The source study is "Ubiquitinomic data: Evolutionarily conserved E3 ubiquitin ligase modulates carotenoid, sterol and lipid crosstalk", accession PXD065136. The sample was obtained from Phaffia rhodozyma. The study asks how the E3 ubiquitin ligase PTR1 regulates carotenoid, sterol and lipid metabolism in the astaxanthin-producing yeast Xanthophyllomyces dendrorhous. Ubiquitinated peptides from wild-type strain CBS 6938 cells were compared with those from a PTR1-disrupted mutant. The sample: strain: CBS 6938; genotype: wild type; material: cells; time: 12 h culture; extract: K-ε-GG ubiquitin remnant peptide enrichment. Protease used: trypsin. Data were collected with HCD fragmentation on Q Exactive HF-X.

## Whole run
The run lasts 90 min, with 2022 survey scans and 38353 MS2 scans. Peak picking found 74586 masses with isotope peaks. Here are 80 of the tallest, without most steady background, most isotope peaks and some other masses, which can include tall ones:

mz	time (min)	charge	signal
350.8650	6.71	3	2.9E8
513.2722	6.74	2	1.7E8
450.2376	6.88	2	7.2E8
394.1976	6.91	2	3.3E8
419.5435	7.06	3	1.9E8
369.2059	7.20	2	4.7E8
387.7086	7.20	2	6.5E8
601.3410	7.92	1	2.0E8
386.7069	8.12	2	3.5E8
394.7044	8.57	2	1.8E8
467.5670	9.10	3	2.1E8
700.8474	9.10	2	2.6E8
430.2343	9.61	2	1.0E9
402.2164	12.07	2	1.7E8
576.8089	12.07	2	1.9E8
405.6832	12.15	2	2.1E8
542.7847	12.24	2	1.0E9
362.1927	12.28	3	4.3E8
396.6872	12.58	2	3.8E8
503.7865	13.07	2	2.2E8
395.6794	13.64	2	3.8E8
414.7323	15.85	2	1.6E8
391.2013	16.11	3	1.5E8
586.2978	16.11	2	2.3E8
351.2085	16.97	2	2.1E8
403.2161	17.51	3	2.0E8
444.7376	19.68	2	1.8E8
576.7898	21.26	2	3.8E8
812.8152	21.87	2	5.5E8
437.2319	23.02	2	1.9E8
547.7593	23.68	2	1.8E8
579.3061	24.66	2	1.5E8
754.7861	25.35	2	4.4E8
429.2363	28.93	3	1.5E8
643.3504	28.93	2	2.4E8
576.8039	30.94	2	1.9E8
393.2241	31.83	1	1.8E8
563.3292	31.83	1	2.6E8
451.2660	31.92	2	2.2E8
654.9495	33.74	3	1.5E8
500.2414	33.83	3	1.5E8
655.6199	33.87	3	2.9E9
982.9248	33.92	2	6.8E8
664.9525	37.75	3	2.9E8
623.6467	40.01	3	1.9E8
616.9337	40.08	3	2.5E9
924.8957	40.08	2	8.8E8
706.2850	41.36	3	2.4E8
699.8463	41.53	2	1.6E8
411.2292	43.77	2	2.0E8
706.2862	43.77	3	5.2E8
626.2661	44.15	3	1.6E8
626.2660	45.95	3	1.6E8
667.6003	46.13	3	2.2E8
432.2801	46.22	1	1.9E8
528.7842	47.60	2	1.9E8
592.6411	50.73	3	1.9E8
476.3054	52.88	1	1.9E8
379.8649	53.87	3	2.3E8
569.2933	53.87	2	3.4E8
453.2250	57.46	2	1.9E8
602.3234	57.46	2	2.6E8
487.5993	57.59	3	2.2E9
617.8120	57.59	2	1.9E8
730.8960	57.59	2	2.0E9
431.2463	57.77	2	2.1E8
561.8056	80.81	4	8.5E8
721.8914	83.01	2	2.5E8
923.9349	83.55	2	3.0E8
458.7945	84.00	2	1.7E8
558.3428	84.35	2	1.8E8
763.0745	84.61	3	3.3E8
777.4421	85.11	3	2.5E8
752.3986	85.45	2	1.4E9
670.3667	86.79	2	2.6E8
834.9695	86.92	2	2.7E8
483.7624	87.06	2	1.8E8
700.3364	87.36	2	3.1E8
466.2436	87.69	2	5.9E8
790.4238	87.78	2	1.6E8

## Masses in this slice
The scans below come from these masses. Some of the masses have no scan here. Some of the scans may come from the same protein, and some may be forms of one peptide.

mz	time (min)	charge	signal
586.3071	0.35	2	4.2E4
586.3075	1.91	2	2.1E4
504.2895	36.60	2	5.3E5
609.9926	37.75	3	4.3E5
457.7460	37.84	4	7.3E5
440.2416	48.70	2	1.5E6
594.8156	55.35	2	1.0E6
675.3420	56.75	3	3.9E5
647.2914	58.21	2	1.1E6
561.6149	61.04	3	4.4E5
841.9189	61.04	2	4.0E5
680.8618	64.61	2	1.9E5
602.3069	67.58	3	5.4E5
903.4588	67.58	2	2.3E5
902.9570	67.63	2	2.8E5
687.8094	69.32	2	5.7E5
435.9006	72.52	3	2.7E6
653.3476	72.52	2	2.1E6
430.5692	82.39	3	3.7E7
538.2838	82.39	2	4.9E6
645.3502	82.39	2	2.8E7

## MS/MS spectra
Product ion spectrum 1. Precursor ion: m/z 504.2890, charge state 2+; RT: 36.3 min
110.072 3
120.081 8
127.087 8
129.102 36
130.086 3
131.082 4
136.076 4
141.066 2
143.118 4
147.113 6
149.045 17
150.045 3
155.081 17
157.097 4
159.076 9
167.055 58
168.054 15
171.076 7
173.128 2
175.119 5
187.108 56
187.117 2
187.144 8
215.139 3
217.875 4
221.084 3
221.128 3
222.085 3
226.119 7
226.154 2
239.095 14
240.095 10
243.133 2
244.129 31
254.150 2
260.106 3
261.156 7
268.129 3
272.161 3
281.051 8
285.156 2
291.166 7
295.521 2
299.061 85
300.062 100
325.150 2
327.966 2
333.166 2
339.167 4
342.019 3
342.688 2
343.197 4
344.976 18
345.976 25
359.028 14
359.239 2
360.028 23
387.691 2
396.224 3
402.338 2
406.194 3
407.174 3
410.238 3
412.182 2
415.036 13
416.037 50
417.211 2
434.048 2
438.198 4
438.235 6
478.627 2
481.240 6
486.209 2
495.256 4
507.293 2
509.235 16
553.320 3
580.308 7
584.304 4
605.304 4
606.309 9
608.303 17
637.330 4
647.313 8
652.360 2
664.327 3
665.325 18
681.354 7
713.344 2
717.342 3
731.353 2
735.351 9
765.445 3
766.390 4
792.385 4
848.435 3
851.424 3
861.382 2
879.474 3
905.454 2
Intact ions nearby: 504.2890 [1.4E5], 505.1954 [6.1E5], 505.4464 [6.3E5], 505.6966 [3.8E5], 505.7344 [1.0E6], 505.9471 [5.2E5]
Peak identities: 129.102 is y1-H2O | 244.129 is y2-NH3 | 120.081 is F immonium | 261.156 is y2 | 147.113 is y1 | 343.197 is y3-NH3 | 766.390 is y6 | 879.474 is y7 | 130.086 is y1-NH3 | 254.150 is y4++ | 507.293 is y4
Peptide candidates:
1) KLC[+57.0215]VFVNK (confidence 90%)
Source protein: Elongation factor Tu (A0A0F7SMP1, Phaffia rhodozyma)

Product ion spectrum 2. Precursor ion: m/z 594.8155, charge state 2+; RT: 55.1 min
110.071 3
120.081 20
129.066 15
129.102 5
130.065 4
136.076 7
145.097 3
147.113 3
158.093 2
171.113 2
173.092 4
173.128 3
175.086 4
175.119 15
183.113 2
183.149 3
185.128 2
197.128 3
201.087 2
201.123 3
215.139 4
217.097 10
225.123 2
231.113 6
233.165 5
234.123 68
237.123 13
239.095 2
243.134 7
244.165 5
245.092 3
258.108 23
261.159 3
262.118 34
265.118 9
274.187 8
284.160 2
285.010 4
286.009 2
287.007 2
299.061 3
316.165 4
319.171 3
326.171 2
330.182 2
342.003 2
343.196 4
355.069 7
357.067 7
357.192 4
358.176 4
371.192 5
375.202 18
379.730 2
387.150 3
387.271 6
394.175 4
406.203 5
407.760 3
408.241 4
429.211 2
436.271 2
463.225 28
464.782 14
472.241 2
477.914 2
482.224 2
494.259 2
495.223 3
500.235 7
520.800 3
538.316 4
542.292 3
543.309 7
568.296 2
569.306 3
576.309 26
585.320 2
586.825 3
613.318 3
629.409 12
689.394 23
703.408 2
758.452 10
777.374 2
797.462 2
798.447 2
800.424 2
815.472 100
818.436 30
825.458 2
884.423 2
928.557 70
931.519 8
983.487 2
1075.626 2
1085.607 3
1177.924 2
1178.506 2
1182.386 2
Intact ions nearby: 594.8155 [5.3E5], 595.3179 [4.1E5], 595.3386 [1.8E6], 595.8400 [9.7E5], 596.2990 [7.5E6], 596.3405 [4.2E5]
Peak identities: 818.436 is y8 | 463.225 is y5 | 576.309 is y6 | 258.108 is b3 | 689.394 is y7 | 175.119 is y1 | 129.066 is b2 | 931.519 is y9 | 500.235 is b5 | 371.192 is b4 | 406.203 is y4 | 343.196 is a4 | 613.318 is b6 | 319.171 is y3 | 800.424 is y8-H2O | 158.093 is y1-NH3 | 585.320 is a6 | 472.241 is a5 | 482.224 is b5-H2O
Peptide candidates:
1) GAEIEIIGSGSR (confidence 99%)
Source protein: Elongation factor Tu (A0A0F7SMP1, Phaffia rhodozyma)

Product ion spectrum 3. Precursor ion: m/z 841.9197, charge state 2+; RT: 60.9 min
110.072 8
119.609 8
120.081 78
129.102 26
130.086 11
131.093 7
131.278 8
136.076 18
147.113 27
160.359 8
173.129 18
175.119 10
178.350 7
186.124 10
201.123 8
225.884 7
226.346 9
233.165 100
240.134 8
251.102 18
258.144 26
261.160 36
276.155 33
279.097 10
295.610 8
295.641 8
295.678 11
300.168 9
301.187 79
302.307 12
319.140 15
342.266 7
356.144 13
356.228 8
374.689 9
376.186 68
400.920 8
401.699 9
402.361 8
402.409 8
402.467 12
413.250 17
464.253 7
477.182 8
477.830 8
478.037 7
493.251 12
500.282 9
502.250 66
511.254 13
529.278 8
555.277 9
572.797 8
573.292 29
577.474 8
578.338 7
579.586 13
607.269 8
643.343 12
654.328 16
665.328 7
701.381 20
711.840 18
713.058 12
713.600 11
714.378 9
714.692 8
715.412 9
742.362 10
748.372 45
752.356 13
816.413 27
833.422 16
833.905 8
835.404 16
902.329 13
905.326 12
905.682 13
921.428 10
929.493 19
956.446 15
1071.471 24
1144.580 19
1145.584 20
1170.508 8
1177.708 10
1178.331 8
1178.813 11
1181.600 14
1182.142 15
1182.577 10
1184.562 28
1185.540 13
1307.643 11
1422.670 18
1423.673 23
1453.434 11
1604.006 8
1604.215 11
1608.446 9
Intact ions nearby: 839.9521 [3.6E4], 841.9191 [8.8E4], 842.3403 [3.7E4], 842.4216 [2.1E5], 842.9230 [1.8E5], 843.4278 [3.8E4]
Peak identities: 233.165 is a2 | 120.081 is F immonium | 376.186 is b3 | 502.250 is y4 | 261.160 is b2 | 276.155 is y2 | 573.292 is y5 | 147.113 is y1 | 816.413 is y7 | 129.102 is y1-H2O | 258.144 is y2-H2O | 1423.673 is y12 M+1 | 1145.584 is y10 M+1 | 701.381 is y6 | 1144.580 is y10 | 929.493 is y8 | 1422.670 is y12 | 251.102 is int. YS | 711.840 is y12++ | 136.076 is Y immonium | 654.328 is y11++ | 356.144 is int. PEE | 1307.643 is y11 | 130.086 is y1-NH3 | 279.097 is int. DY | 555.277 is y5-H2O | 529.278 is y9++ | 572.797 is y10++
Peptide candidates:
1) FIDYSQIDKAPEEK (confidence 99%)
Source protein: Elongation factor Tu (A0A0F7SMP1, Phaffia rhodozyma)

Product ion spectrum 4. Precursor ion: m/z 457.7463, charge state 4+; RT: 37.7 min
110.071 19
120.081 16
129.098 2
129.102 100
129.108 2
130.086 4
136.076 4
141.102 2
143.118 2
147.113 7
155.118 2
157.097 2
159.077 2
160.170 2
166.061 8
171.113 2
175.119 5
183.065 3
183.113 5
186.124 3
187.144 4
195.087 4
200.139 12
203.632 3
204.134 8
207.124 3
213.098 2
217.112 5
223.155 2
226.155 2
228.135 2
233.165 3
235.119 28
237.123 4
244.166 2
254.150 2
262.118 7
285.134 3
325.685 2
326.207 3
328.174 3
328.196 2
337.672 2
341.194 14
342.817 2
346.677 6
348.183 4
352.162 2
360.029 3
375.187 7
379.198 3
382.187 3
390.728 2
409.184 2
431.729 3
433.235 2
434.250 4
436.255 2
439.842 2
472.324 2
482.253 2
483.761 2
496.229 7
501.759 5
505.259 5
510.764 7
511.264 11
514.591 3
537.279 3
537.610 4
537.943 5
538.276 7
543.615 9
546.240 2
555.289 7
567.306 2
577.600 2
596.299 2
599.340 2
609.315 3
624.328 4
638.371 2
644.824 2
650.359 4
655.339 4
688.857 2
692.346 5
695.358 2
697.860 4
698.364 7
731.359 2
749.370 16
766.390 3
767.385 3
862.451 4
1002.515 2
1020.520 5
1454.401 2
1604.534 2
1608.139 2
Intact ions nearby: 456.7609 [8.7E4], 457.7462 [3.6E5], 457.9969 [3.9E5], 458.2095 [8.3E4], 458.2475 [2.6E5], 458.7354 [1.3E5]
Peak identities: 129.102 is y1-H2O | 110.071 is H immonium | 749.370 is y7 | 120.081 is F immonium | 341.194 is y3 | 200.139 is b2 | 511.264 is y14+++ | 543.615 is y15+++ | 204.134 is y2 | 555.289 is y5 | 698.364 is y13++ M+1 | 147.113 is y1 | 375.187 is y7++ | 510.764 is y10++ | 496.229 is int. PHFN | 346.677 is y6++ | 501.759 is y10-H2O++ | 1020.520 is y10 | 692.346 is y6 | 183.113 is b2-NH3 | 697.860 is y13++ | 348.183 is b6++ | 434.250 is b4 | 130.086 is y1-NH3 | 624.328 is y12++ | 862.451 is y8 | 431.729 is y8++ | 537.279 is y5-H2O | 382.187 is int. PHF | 186.124 is y2-H2O | 766.390 is y14++ | 609.315 is int. PHFNI | 482.253 is y9++ | 731.359 is y7-H2O | 352.162 is int. HVD | 483.761 is b9++ | 567.306 is y11++ | 695.358 is b6 | 433.235 is b8++ | 688.857 is y13-H2O++ | 409.184 is int. GHVD | 337.672 is y6-H2O++ | 1002.515 is y10-H2O
Peptide candidates:
1) AKPHFNIGTIGHVDHGK (confidence 99%)
Source protein: Elongation factor Tu (A0A0F7SMP1, Phaffia rhodozyma)

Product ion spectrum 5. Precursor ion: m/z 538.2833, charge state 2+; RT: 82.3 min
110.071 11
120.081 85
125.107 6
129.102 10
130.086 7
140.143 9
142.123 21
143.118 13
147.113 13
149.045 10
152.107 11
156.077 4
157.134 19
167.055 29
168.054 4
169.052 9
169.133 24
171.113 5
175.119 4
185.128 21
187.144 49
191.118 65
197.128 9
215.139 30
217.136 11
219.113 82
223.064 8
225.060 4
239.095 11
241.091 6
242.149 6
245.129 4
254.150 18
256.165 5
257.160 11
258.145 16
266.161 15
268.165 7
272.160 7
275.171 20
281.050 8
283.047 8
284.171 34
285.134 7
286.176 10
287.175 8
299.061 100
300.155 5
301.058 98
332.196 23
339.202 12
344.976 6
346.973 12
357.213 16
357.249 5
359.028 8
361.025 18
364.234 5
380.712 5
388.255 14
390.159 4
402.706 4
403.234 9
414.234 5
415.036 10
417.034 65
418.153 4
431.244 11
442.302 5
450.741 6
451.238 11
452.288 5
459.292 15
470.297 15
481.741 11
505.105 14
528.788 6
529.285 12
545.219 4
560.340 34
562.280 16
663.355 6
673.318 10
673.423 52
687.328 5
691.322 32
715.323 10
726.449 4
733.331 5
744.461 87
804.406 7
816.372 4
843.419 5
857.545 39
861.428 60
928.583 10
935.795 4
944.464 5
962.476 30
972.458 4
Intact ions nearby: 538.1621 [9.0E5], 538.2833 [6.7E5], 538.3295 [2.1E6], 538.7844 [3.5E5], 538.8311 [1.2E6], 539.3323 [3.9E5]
Peak identities: 120.081 is F immonium | 861.428 is y7 | 187.144 is a2 | 284.171 is y2 | 691.322 is y5 | 215.139 is b2 | 962.476 is y8 | 254.150 is b3-H2O | 562.280 is y4 | 266.161 is y2-H2O | 147.113 is y1 | 481.741 is y8++ | 110.071 is H immonium | 431.244 is y3 | 129.102 is y1-H2O | 673.318 is y5-H2O | 197.128 is b2-H2O | 130.086 is y1-NH3 | 804.406 is y6 | 272.160 is b3 | 944.464 is y8-H2O | 843.419 is y7-H2O | 300.155 is int. GIE | 545.219 is int. EMFH | 402.706 is y6++
Peptide candidates:
1) LTGIEMFHK (confidence 99%)
Source protein: Elongation factor Tu (A0A0F7SMP1, Phaffia rhodozyma)

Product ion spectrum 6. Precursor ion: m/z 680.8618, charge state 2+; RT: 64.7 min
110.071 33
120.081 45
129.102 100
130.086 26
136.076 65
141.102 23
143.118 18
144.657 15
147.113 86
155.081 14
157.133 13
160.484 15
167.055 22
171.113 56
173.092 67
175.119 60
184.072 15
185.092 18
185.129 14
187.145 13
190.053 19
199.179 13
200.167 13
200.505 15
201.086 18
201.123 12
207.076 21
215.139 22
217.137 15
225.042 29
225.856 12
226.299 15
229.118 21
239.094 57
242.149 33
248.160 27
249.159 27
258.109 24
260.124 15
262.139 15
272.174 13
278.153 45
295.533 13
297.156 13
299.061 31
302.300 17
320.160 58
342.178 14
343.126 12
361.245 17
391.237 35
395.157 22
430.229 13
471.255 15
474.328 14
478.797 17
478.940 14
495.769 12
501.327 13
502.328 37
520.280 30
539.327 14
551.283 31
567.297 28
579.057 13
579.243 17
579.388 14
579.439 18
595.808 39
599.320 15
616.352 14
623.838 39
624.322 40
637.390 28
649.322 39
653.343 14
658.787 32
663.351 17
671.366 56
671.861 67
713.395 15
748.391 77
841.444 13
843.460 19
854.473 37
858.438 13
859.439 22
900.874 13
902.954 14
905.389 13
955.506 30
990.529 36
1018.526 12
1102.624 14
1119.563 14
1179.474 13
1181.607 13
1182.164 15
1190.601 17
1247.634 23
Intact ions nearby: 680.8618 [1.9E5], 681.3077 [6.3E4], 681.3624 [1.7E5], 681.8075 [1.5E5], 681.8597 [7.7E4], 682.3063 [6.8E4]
Peak identities: 129.102 is y1-H2O | 147.113 is y1 | 748.391 is y6 | 671.861 is parent-H2O++ | 171.113 is b2 | 278.153 is y2 | 624.322 is y10++ | 595.808 is y9++ | 649.322 is y5 | 990.529 is y7 | 391.237 is y3 | 242.149 is b3 | 551.283 is y8-H2O++ | 520.280 is y4 | 130.086 is y1-NH3 | 258.109 is int. GAE | 1247.634 is y10 | 143.118 is a2 | 1190.601 is y9 | 471.255 is int. EK[+114.0429]V | 1119.563 is y8 | 841.444 is b7 | 495.769 is y7++
Peptide candidates:
1) IGAEK[+114.0429]VEELMK (confidence 99%)
Source protein: Elongation factor Tu (A0A0F7SMP1, Phaffia rhodozyma)

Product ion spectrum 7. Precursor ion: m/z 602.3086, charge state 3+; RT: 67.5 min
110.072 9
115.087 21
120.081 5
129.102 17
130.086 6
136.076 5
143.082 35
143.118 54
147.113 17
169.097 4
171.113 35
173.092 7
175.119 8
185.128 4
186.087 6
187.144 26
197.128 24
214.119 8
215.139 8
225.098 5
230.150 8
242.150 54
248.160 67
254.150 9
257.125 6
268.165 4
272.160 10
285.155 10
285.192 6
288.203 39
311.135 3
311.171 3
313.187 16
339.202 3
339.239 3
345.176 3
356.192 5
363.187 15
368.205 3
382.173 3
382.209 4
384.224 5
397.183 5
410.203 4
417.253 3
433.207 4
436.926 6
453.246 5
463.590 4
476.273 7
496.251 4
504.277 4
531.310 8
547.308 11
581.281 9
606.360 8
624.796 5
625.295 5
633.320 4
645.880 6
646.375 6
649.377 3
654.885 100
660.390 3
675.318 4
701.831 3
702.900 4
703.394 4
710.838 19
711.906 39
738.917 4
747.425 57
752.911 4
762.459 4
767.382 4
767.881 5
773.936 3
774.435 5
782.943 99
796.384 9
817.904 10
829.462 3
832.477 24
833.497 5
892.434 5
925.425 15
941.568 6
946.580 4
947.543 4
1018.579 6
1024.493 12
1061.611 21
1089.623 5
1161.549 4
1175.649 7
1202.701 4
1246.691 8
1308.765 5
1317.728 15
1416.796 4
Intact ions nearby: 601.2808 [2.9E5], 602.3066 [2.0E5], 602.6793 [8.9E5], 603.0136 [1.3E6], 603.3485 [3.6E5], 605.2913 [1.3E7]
Peak identities: 143.118 is a2 | 288.203 is y2 | 171.113 is b2 | 710.838 is y12++ | 925.425 is y7 | 1024.493 is y8 | 272.160 is b3 | 817.904 is y14++ | 796.384 is y6 | 254.150 is b3-H2O | 110.072 is H immonium | 581.281 is y9++ | 175.119 is y1 | 136.076 is Y immonium | 625.295 is y10++ M+1 | 624.796 is y10++ | 397.183 is int. ATSH | 767.881 is y13++ M+1 | 504.277 is y4 | 767.382 is y13++ | 633.320 is y5 | 382.209 is b8-H2O++ | 675.318 is y11++ | 1161.549 is y9 | 701.831 is y12-H2O++
Peptide candidates:
1) GITIATSHVEYETDLR (confidence 99%)
Source protein: Elongation factor Tu (A0A0F7SMP1, Phaffia rhodozyma)
Likely interfering peptide: AAVAANPGGRPLAIALDTK, 3+, precursor 602.68. Ions: 143.082 is b2 | 147.113 is y1 | 242.150 is b3 | 248.160 is y2 | 313.187 is b4 | 363.187 is y3 | 384.224 is b5 | 476.273 is y4 | 547.308 is y5 | 660.390 is y6 | 941.568 is y9 | 1308.765 is y13

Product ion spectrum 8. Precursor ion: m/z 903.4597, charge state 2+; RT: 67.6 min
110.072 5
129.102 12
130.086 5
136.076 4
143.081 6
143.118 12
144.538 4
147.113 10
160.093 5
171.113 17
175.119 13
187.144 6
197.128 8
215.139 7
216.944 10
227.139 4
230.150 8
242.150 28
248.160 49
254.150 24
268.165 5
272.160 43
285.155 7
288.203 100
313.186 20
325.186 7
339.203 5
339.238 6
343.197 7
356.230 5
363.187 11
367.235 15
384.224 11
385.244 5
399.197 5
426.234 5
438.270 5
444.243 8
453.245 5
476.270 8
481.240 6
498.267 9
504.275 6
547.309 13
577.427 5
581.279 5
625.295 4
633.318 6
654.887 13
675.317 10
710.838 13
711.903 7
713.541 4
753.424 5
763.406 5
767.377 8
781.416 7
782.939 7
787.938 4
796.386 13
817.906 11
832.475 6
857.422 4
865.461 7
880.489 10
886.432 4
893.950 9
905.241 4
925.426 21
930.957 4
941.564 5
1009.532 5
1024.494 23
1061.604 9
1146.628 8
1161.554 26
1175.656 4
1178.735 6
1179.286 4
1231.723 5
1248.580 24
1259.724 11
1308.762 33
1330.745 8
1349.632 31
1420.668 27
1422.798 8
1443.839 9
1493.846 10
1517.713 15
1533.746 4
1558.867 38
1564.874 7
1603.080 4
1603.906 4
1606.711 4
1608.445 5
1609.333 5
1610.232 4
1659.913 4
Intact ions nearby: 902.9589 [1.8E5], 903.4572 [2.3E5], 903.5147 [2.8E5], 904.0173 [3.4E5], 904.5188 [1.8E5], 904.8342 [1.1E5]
Peak identities: 288.203 is y2 | 272.160 is b3 | 1349.632 is y11 | 1420.668 is y12 | 1161.554 is y9 | 254.150 is b3-H2O | 1248.580 is y10 | 1024.494 is y8 | 925.426 is y7 | 171.113 is b2 | 367.235 is b4-H2O | 1517.713 is b14 | 175.119 is y1 | 710.838 is y12++ | 796.386 is y6 | 143.118 is a2 | 817.906 is y14++ | 675.317 is y11++ | 880.489 is b9 | 893.950 is parent-H2O++ | 197.128 is int. IT-H2O | 767.377 is y13++ | 781.416 is b8 | 215.139 is int. IT | 633.318 is y5 | 187.144 is int. IT-CO | 504.275 is y4 | 581.279 is y9++ | 438.270 is b5-H2O | 753.424 is a8 | 110.072 is H immonium | 763.406 is b8-H2O | 385.244 is b4 | 1009.532 is b10 | 1533.746 is y13 | 136.076 is Y immonium
Peptide candidates:
1) GITIATSHVEYETDLR selected as M+1 (confidence 99%)
Source protein: Elongation factor Tu (A0A0F7SMP1, Phaffia rhodozyma)

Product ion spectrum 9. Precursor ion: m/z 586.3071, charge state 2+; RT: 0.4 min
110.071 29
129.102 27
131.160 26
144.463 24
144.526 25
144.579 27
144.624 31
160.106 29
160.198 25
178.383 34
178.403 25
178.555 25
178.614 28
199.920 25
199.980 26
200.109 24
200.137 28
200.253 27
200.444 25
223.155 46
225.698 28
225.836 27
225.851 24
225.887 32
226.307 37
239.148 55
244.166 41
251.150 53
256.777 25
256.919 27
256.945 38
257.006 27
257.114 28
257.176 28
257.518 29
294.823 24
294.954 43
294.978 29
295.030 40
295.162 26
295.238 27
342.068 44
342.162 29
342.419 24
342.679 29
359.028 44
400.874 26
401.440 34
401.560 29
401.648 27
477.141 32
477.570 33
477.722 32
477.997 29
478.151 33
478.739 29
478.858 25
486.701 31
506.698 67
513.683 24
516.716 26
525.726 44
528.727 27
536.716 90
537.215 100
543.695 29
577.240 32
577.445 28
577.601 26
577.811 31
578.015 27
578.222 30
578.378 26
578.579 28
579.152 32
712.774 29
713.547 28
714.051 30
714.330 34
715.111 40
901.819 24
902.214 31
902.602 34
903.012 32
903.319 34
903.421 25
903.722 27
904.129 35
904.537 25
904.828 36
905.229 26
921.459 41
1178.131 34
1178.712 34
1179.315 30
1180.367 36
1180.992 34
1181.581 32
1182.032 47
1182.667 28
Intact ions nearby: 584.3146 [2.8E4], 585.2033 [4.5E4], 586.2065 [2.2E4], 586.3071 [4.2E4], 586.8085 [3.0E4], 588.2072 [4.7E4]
Peak identities: none
Peptide candidates: no reliable match

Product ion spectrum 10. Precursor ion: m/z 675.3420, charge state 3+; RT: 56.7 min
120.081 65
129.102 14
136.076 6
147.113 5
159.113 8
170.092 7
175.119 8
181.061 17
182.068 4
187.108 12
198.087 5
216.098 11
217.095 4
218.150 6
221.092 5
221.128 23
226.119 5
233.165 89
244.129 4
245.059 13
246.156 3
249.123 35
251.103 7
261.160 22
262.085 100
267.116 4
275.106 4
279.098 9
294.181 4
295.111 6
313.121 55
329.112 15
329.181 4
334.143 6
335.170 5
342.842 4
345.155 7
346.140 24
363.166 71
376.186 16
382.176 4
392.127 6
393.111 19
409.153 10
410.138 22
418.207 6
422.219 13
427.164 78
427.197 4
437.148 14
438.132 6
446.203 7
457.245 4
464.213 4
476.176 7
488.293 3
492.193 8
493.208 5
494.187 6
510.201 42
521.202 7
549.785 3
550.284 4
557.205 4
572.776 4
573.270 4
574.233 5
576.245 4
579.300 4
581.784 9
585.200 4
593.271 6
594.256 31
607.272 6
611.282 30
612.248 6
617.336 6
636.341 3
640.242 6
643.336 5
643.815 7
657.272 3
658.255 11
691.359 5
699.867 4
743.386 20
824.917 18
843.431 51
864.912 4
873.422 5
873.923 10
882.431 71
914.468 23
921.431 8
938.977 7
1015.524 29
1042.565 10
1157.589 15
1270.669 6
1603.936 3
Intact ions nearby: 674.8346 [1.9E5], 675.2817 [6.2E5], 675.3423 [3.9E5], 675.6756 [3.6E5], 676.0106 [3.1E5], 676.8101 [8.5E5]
Relative to scan 3, this peptide measures about 341.18 Da heavier. Shared peaks include that scan's b2 and b3. Moved by the same mass: that scan's y1 to 488.293 (y3 here), y2 to 617.336 (y4 here), y4 to 843.431 (y6 here), y5 to 914.468 (y7 here), y6 to 1042.565 (y8 here).
Peak identities: 233.165 is a2 | 882.431 is y14++ | 120.081 is F immonium | 843.431 is y6 | 914.468 is y7 | 261.160 is b2 | 743.386 is y12++ | 824.917 is y13++ | 376.186 is b3 | 1157.589 is y9 | 422.219 is y6++ | 1042.565 is y8 | 873.923 is y14-NH3++ | 175.119 is y1 | 938.977 is y15++ | 136.076 is Y immonium | 1270.669 is y10 | 494.187 is int. DYSQ | 617.336 is y4 | 691.359 is y11-NH3++ | 873.422 is y14-H2O++ | 579.300 is y9++ | 329.181 is int. SQI | 699.867 is y11++ | 550.284 is y13+++ | 246.156 is y2 | 488.293 is y3
Peptide candidates:
1) FIDYSQIDKAPEEK[+114.0429]AR (confidence 99%)
Source protein: Elongation factor Tu (A0A0F7SMP1, Phaffia rhodozyma)

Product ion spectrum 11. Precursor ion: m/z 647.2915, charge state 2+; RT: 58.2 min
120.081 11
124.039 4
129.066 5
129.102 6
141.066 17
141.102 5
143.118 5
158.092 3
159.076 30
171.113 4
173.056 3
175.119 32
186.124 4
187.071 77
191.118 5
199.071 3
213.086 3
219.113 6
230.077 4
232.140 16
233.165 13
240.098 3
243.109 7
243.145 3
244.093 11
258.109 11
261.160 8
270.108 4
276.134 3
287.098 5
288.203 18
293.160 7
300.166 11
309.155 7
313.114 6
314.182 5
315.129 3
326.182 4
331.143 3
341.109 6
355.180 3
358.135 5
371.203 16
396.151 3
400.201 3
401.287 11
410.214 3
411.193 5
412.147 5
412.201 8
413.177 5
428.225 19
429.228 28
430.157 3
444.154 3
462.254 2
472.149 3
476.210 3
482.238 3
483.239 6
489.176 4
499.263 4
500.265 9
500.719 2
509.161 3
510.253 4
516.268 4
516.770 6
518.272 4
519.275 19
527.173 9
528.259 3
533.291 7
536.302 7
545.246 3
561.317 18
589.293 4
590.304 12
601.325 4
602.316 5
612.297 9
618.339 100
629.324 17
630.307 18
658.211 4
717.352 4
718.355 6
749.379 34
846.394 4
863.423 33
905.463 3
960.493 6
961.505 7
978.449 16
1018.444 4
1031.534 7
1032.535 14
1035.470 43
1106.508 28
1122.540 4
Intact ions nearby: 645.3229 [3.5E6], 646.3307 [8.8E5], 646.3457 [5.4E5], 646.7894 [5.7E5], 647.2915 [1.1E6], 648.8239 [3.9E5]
Peak identities: 618.339 is y5 | 187.071 is b2 | 1035.470 is y9 | 749.379 is y6 | 863.423 is y7 | 175.119 is y1 | 159.076 is a2 | 1106.508 is y10 | 561.317 is y4 | 288.203 is y2 | 978.449 is y8 | 401.287 is y3 | 244.093 is int. AGD | 258.109 is b3 | 527.173 is b6-NH3 | 412.147 is b5-H2O | 129.066 is int. AG | 358.135 is int. AGDN | 287.098 is int. GDN | 658.211 is b7-NH3 | 230.077 is int. DN | 846.394 is y7-NH3 | 1018.444 is y9-NH3 | 158.092 is y1-NH3 | 315.129 is b4 | 430.157 is b5 | 240.098 is b3-H2O | 545.246 is y10-NH3++ | 173.056 is int. GD | 331.143 is int. GC[+57.0215]L
Peptide candidates:
1) GEAGDNMGC[+57.0215]LLR selected as M+1 (confidence 99%)
Source protein: Elongation factor Tu (A0A0F7SMP1, Phaffia rhodozyma)

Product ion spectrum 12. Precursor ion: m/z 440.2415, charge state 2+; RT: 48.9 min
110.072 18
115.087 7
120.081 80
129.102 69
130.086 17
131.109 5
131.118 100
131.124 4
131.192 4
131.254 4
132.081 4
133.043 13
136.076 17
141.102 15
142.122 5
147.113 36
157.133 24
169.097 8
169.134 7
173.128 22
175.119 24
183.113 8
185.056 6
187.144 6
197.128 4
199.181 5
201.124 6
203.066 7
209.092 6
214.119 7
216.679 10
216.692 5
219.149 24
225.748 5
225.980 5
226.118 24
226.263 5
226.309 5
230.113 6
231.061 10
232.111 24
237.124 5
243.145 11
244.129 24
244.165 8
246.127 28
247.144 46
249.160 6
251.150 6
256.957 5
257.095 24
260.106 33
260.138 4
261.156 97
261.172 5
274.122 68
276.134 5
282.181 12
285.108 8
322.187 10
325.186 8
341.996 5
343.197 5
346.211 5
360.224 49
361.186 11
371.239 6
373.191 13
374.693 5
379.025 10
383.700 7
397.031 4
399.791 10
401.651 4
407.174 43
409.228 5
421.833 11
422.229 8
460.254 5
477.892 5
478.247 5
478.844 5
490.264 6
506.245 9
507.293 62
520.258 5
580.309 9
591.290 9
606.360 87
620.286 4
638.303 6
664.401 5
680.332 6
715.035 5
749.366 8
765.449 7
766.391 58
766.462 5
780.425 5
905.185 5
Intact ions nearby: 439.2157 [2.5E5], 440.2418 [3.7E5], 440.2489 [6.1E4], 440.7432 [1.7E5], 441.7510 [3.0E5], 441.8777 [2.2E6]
Against scan 1, the neutral mass is about 128.10 Da lighter. Recurring here: scan 1's y1, y2, y4 and y6.
Peak identities: 261.156 is y2 | 606.360 is y5 | 120.081 is F immonium | 129.102 is y1-H2O | 274.122 is b2 | 507.293 is y4 | 766.391 is y6 | 360.224 is y3 | 247.144 is int. VF | 407.174 is int. C[+57.0215]VF | 147.113 is y1 | 260.106 is int. C[+57.0215]V | 246.127 is a2 | 232.111 is int. C[+57.0215]V-CO | 244.129 is y2-NH3 | 219.149 is int. VF-CO | 130.086 is y1-NH3 | 373.191 is b3 | 133.043 is C(cam) immonium | 361.186 is int. FVN | 243.145 is y2-H2O | 506.245 is int. C[+57.0215]VFV | 749.366 is y6-NH3 | 214.119 is int. VN | 383.700 is y6++ | 490.264 is y4-NH3 | 343.197 is y3-NH3 | 346.211 is int. VFV | 460.254 is int. VFVN | 520.258 is b4
Peptide candidates:
1) LC[+57.0215]VFVNK (confidence 99%)
Source protein: Elongation factor Tu (A0A0F7SMP1, Phaffia rhodozyma)

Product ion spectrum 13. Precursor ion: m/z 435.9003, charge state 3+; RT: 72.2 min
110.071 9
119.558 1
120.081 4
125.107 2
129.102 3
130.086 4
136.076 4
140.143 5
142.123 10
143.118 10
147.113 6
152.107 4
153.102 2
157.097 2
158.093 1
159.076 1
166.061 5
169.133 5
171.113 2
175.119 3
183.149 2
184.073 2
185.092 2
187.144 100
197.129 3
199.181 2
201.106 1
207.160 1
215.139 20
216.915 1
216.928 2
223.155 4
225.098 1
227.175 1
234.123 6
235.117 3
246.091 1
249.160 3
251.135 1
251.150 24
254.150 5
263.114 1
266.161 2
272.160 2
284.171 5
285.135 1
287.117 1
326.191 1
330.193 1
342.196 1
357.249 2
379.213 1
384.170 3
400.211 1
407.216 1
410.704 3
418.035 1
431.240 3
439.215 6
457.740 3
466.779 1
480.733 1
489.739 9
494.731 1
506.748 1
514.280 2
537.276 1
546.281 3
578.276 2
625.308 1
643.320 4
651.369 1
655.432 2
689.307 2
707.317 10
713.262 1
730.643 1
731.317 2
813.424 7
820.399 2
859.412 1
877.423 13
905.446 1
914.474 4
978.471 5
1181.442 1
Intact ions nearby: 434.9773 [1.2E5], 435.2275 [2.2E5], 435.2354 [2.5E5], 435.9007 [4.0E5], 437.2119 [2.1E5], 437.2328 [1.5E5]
Relative to scan 5, the neutral mass is about 230.13 Da heavier. The peaks in common include scan 5's y1, y2 and y3.
Peak identities: 187.144 is a2 | 215.139 is b2 | 877.423 is y7 | 143.118 is int. GI-CO | 707.317 is y5 | 489.739 is y8++ | 110.071 is H immonium | 813.424 is y7-CH4SO | 439.215 is y7++ | 147.113 is y1 | 254.150 is int. LTG-H2O | 978.471 is y8 | 284.171 is y2 | 120.081 is F immonium | 130.086 is y1-NH3 | 914.474 is y8-CH4SO | 643.320 is y5-CH4SO | 410.704 is y6++ | 129.102 is y1-H2O | 457.740 is y8-CH4SO++ | 197.129 is b2-H2O | 431.240 is y3 | 546.281 is y9++ | 820.399 is y6 | 689.307 is y5-H2O | 578.276 is y4 | 171.113 is int. GI | 272.160 is int. LTG | 266.161 is y2-H2O | 514.280 is y4-CH4SO | 199.181 is int. IL-CO | 859.412 is y7-H2O | 159.076 is int. TG | 537.276 is y9-H2O++ | 285.135 is int. FH | 407.216 is y7-CH4SO++ | 227.175 is int. IL | 480.733 is y8-H2O++
Peptide candidates:
1) TILTGIEM[+15.9949]FHK (confidence 99%)
Source protein: Elongation factor Tu (A0A0F7SMP1, Phaffia rhodozyma)

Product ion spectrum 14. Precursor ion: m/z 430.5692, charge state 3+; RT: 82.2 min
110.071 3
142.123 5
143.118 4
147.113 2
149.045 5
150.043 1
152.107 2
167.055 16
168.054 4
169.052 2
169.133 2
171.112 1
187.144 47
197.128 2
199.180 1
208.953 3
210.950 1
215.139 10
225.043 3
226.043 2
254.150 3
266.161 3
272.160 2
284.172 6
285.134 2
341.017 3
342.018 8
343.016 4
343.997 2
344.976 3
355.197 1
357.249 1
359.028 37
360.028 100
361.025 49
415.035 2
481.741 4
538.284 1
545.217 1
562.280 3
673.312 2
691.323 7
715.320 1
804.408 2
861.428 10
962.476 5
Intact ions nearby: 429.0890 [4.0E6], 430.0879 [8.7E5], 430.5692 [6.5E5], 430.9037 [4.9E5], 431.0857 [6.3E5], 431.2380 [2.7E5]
Against scan 13, the neutral mass is about 15.99 Da lighter. The peaks in common include that scan's b2, y1 and y2. Shifted by that mass: that scan's y4 to 562.280, y5 to 691.323, y6 to 804.408, y7 to 861.428, y8 to 962.476.
Peak identities: 187.144 is a2 | 215.139 is b2 | 861.428 is y7 | 691.323 is y5 | 284.172 is y2 | 962.476 is y8 | 481.741 is y8++ | 562.280 is y4 | 254.150 is int. LTG-H2O | 266.161 is y2-H2O | 110.071 is H immonium | 673.312 is y5-H2O | 272.160 is int. LTG | 147.113 is y1 | 804.408 is y6 | 197.128 is b2-H2O | 545.217 is int. EMFH | 538.284 is y9++
Peptide candidates:
1) TILTGIEMFHK (confidence 99%)
Source protein: Elongation factor Tu (A0A0F7SMP1, Phaffia rhodozyma)

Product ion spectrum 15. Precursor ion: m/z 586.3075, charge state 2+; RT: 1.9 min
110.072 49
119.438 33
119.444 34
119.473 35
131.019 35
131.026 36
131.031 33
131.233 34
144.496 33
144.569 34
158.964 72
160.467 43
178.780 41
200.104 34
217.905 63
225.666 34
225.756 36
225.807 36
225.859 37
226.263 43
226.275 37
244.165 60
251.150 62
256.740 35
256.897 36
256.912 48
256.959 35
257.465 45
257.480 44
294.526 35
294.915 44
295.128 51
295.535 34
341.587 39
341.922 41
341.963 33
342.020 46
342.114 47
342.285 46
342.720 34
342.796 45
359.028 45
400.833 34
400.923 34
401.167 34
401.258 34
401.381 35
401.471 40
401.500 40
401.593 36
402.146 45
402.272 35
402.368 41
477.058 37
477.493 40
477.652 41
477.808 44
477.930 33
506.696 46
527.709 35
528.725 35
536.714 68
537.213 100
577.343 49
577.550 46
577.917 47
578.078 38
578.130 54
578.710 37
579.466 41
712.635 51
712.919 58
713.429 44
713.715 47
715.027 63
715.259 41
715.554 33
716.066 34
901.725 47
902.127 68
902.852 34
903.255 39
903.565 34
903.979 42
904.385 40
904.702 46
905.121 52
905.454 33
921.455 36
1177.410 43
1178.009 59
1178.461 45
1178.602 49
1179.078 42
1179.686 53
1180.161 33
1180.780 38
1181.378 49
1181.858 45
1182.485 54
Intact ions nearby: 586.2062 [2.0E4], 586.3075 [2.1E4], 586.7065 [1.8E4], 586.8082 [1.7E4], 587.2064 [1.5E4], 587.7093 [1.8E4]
Peak identities: none
Peptide candidates: no confident match

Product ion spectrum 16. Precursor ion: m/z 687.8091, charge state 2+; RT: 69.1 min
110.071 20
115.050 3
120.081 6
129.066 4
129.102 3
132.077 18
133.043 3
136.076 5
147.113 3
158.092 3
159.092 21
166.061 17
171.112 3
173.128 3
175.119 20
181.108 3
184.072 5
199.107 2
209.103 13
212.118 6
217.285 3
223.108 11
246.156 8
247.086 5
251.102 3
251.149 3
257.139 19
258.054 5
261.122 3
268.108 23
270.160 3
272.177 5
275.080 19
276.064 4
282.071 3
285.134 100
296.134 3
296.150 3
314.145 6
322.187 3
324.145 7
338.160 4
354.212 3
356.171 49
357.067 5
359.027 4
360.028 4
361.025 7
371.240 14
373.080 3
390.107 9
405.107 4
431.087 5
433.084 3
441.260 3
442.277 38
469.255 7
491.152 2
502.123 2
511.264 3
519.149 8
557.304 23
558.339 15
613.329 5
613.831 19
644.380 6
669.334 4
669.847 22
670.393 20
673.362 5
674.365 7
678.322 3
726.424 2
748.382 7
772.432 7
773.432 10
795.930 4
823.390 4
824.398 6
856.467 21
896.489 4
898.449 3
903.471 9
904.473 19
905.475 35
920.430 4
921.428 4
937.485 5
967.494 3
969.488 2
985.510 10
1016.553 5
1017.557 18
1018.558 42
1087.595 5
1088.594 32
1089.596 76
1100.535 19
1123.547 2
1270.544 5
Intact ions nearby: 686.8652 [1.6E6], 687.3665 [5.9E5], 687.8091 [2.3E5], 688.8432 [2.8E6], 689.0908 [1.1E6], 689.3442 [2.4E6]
Peak identities: 442.277 is y4 | 557.304 is y5 | 159.092 is W immonium | 856.467 is y7 | 670.393 is y6 | 175.119 is y1 | 1100.535 is y9 | 275.080 is b2 | 371.240 is y3 | 985.510 is y8 | 390.107 is b3 | 519.149 is b4 | 258.054 is b2-NH3 | 247.086 is a2 | 405.107 is int. C[+57.0215]DE | 967.494 is y8-H2O | 133.043 is C(cam) immonium | 354.212 is y3-NH3 | 158.092 is y1-NH3 | 373.080 is b3-NH3 | 491.152 is a4 | 502.123 is b4-NH3
Peptide candidates:
1) NC[+57.0215]DEWLDAPVR (confidence 99%)
Source protein: Elongation factor Tu (A0A0F7SMP1, Phaffia rhodozyma)

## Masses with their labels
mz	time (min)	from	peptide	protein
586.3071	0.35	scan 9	not assigned	-
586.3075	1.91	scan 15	not assigned	-
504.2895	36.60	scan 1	KLC[+57.0215]VFVNK	Elongation factor Tu (A0A0F7SMP1)
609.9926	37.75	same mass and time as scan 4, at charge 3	AKPHFNIGTIGHVDHGK	Elongation factor Tu (A0A0F7SMP1)
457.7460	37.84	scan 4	AKPHFNIGTIGHVDHGK	Elongation factor Tu (A0A0F7SMP1)
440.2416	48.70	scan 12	LC[+57.0215]VFVNK	Elongation factor Tu (A0A0F7SMP1)
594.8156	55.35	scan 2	GAEIEIIGSGSR	Elongation factor Tu (A0A0F7SMP1)
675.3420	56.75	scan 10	FIDYSQIDKAPEEK[+114.0429]AR	Elongation factor Tu (A0A0F7SMP1)
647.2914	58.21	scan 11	GEAGDNMGC[+57.0215]LLR selected as M+1	Elongation factor Tu (A0A0F7SMP1)
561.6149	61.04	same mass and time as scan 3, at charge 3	FIDYSQIDKAPEEK	Elongation factor Tu (A0A0F7SMP1)
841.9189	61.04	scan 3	FIDYSQIDKAPEEK	Elongation factor Tu (A0A0F7SMP1)
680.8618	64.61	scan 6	IGAEK[+114.0429]VEELMK	Elongation factor Tu (A0A0F7SMP1)
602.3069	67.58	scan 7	GITIATSHVEYETDLR	Elongation factor Tu (A0A0F7SMP1)
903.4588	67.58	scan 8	GITIATSHVEYETDLR selected as M+1	Elongation factor Tu (A0A0F7SMP1)
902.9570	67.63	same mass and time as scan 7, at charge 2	GITIATSHVEYETDLR	Elongation factor Tu (A0A0F7SMP1)
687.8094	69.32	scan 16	NC[+57.0215]DEWLDAPVR	Elongation factor Tu (A0A0F7SMP1)
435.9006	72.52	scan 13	TILTGIEM[+15.9949]FHK	Elongation factor Tu (A0A0F7SMP1)
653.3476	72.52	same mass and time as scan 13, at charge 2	TILTGIEM[+15.9949]FHK	Elongation factor Tu (A0A0F7SMP1)
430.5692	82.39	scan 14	TILTGIEMFHK	Elongation factor Tu (A0A0F7SMP1)
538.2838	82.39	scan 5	LTGIEMFHK	Elongation factor Tu (A0A0F7SMP1)
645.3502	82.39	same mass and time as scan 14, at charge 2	TILTGIEMFHK	Elongation factor Tu (A0A0F7SMP1)

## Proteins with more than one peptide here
- Scans 1, 2, 3, 4, 5, 6, 7, 8, 10, 11, 12, 13, 14 and 16: 12 peptides of Elongation factor Tu (A0A0F7SMP1, Phaffia rhodozyma). These scans cover residues 78-94, 114-145, 200-207, 256-277, 312-323, 326-336 and 341-352 of its 482 residues.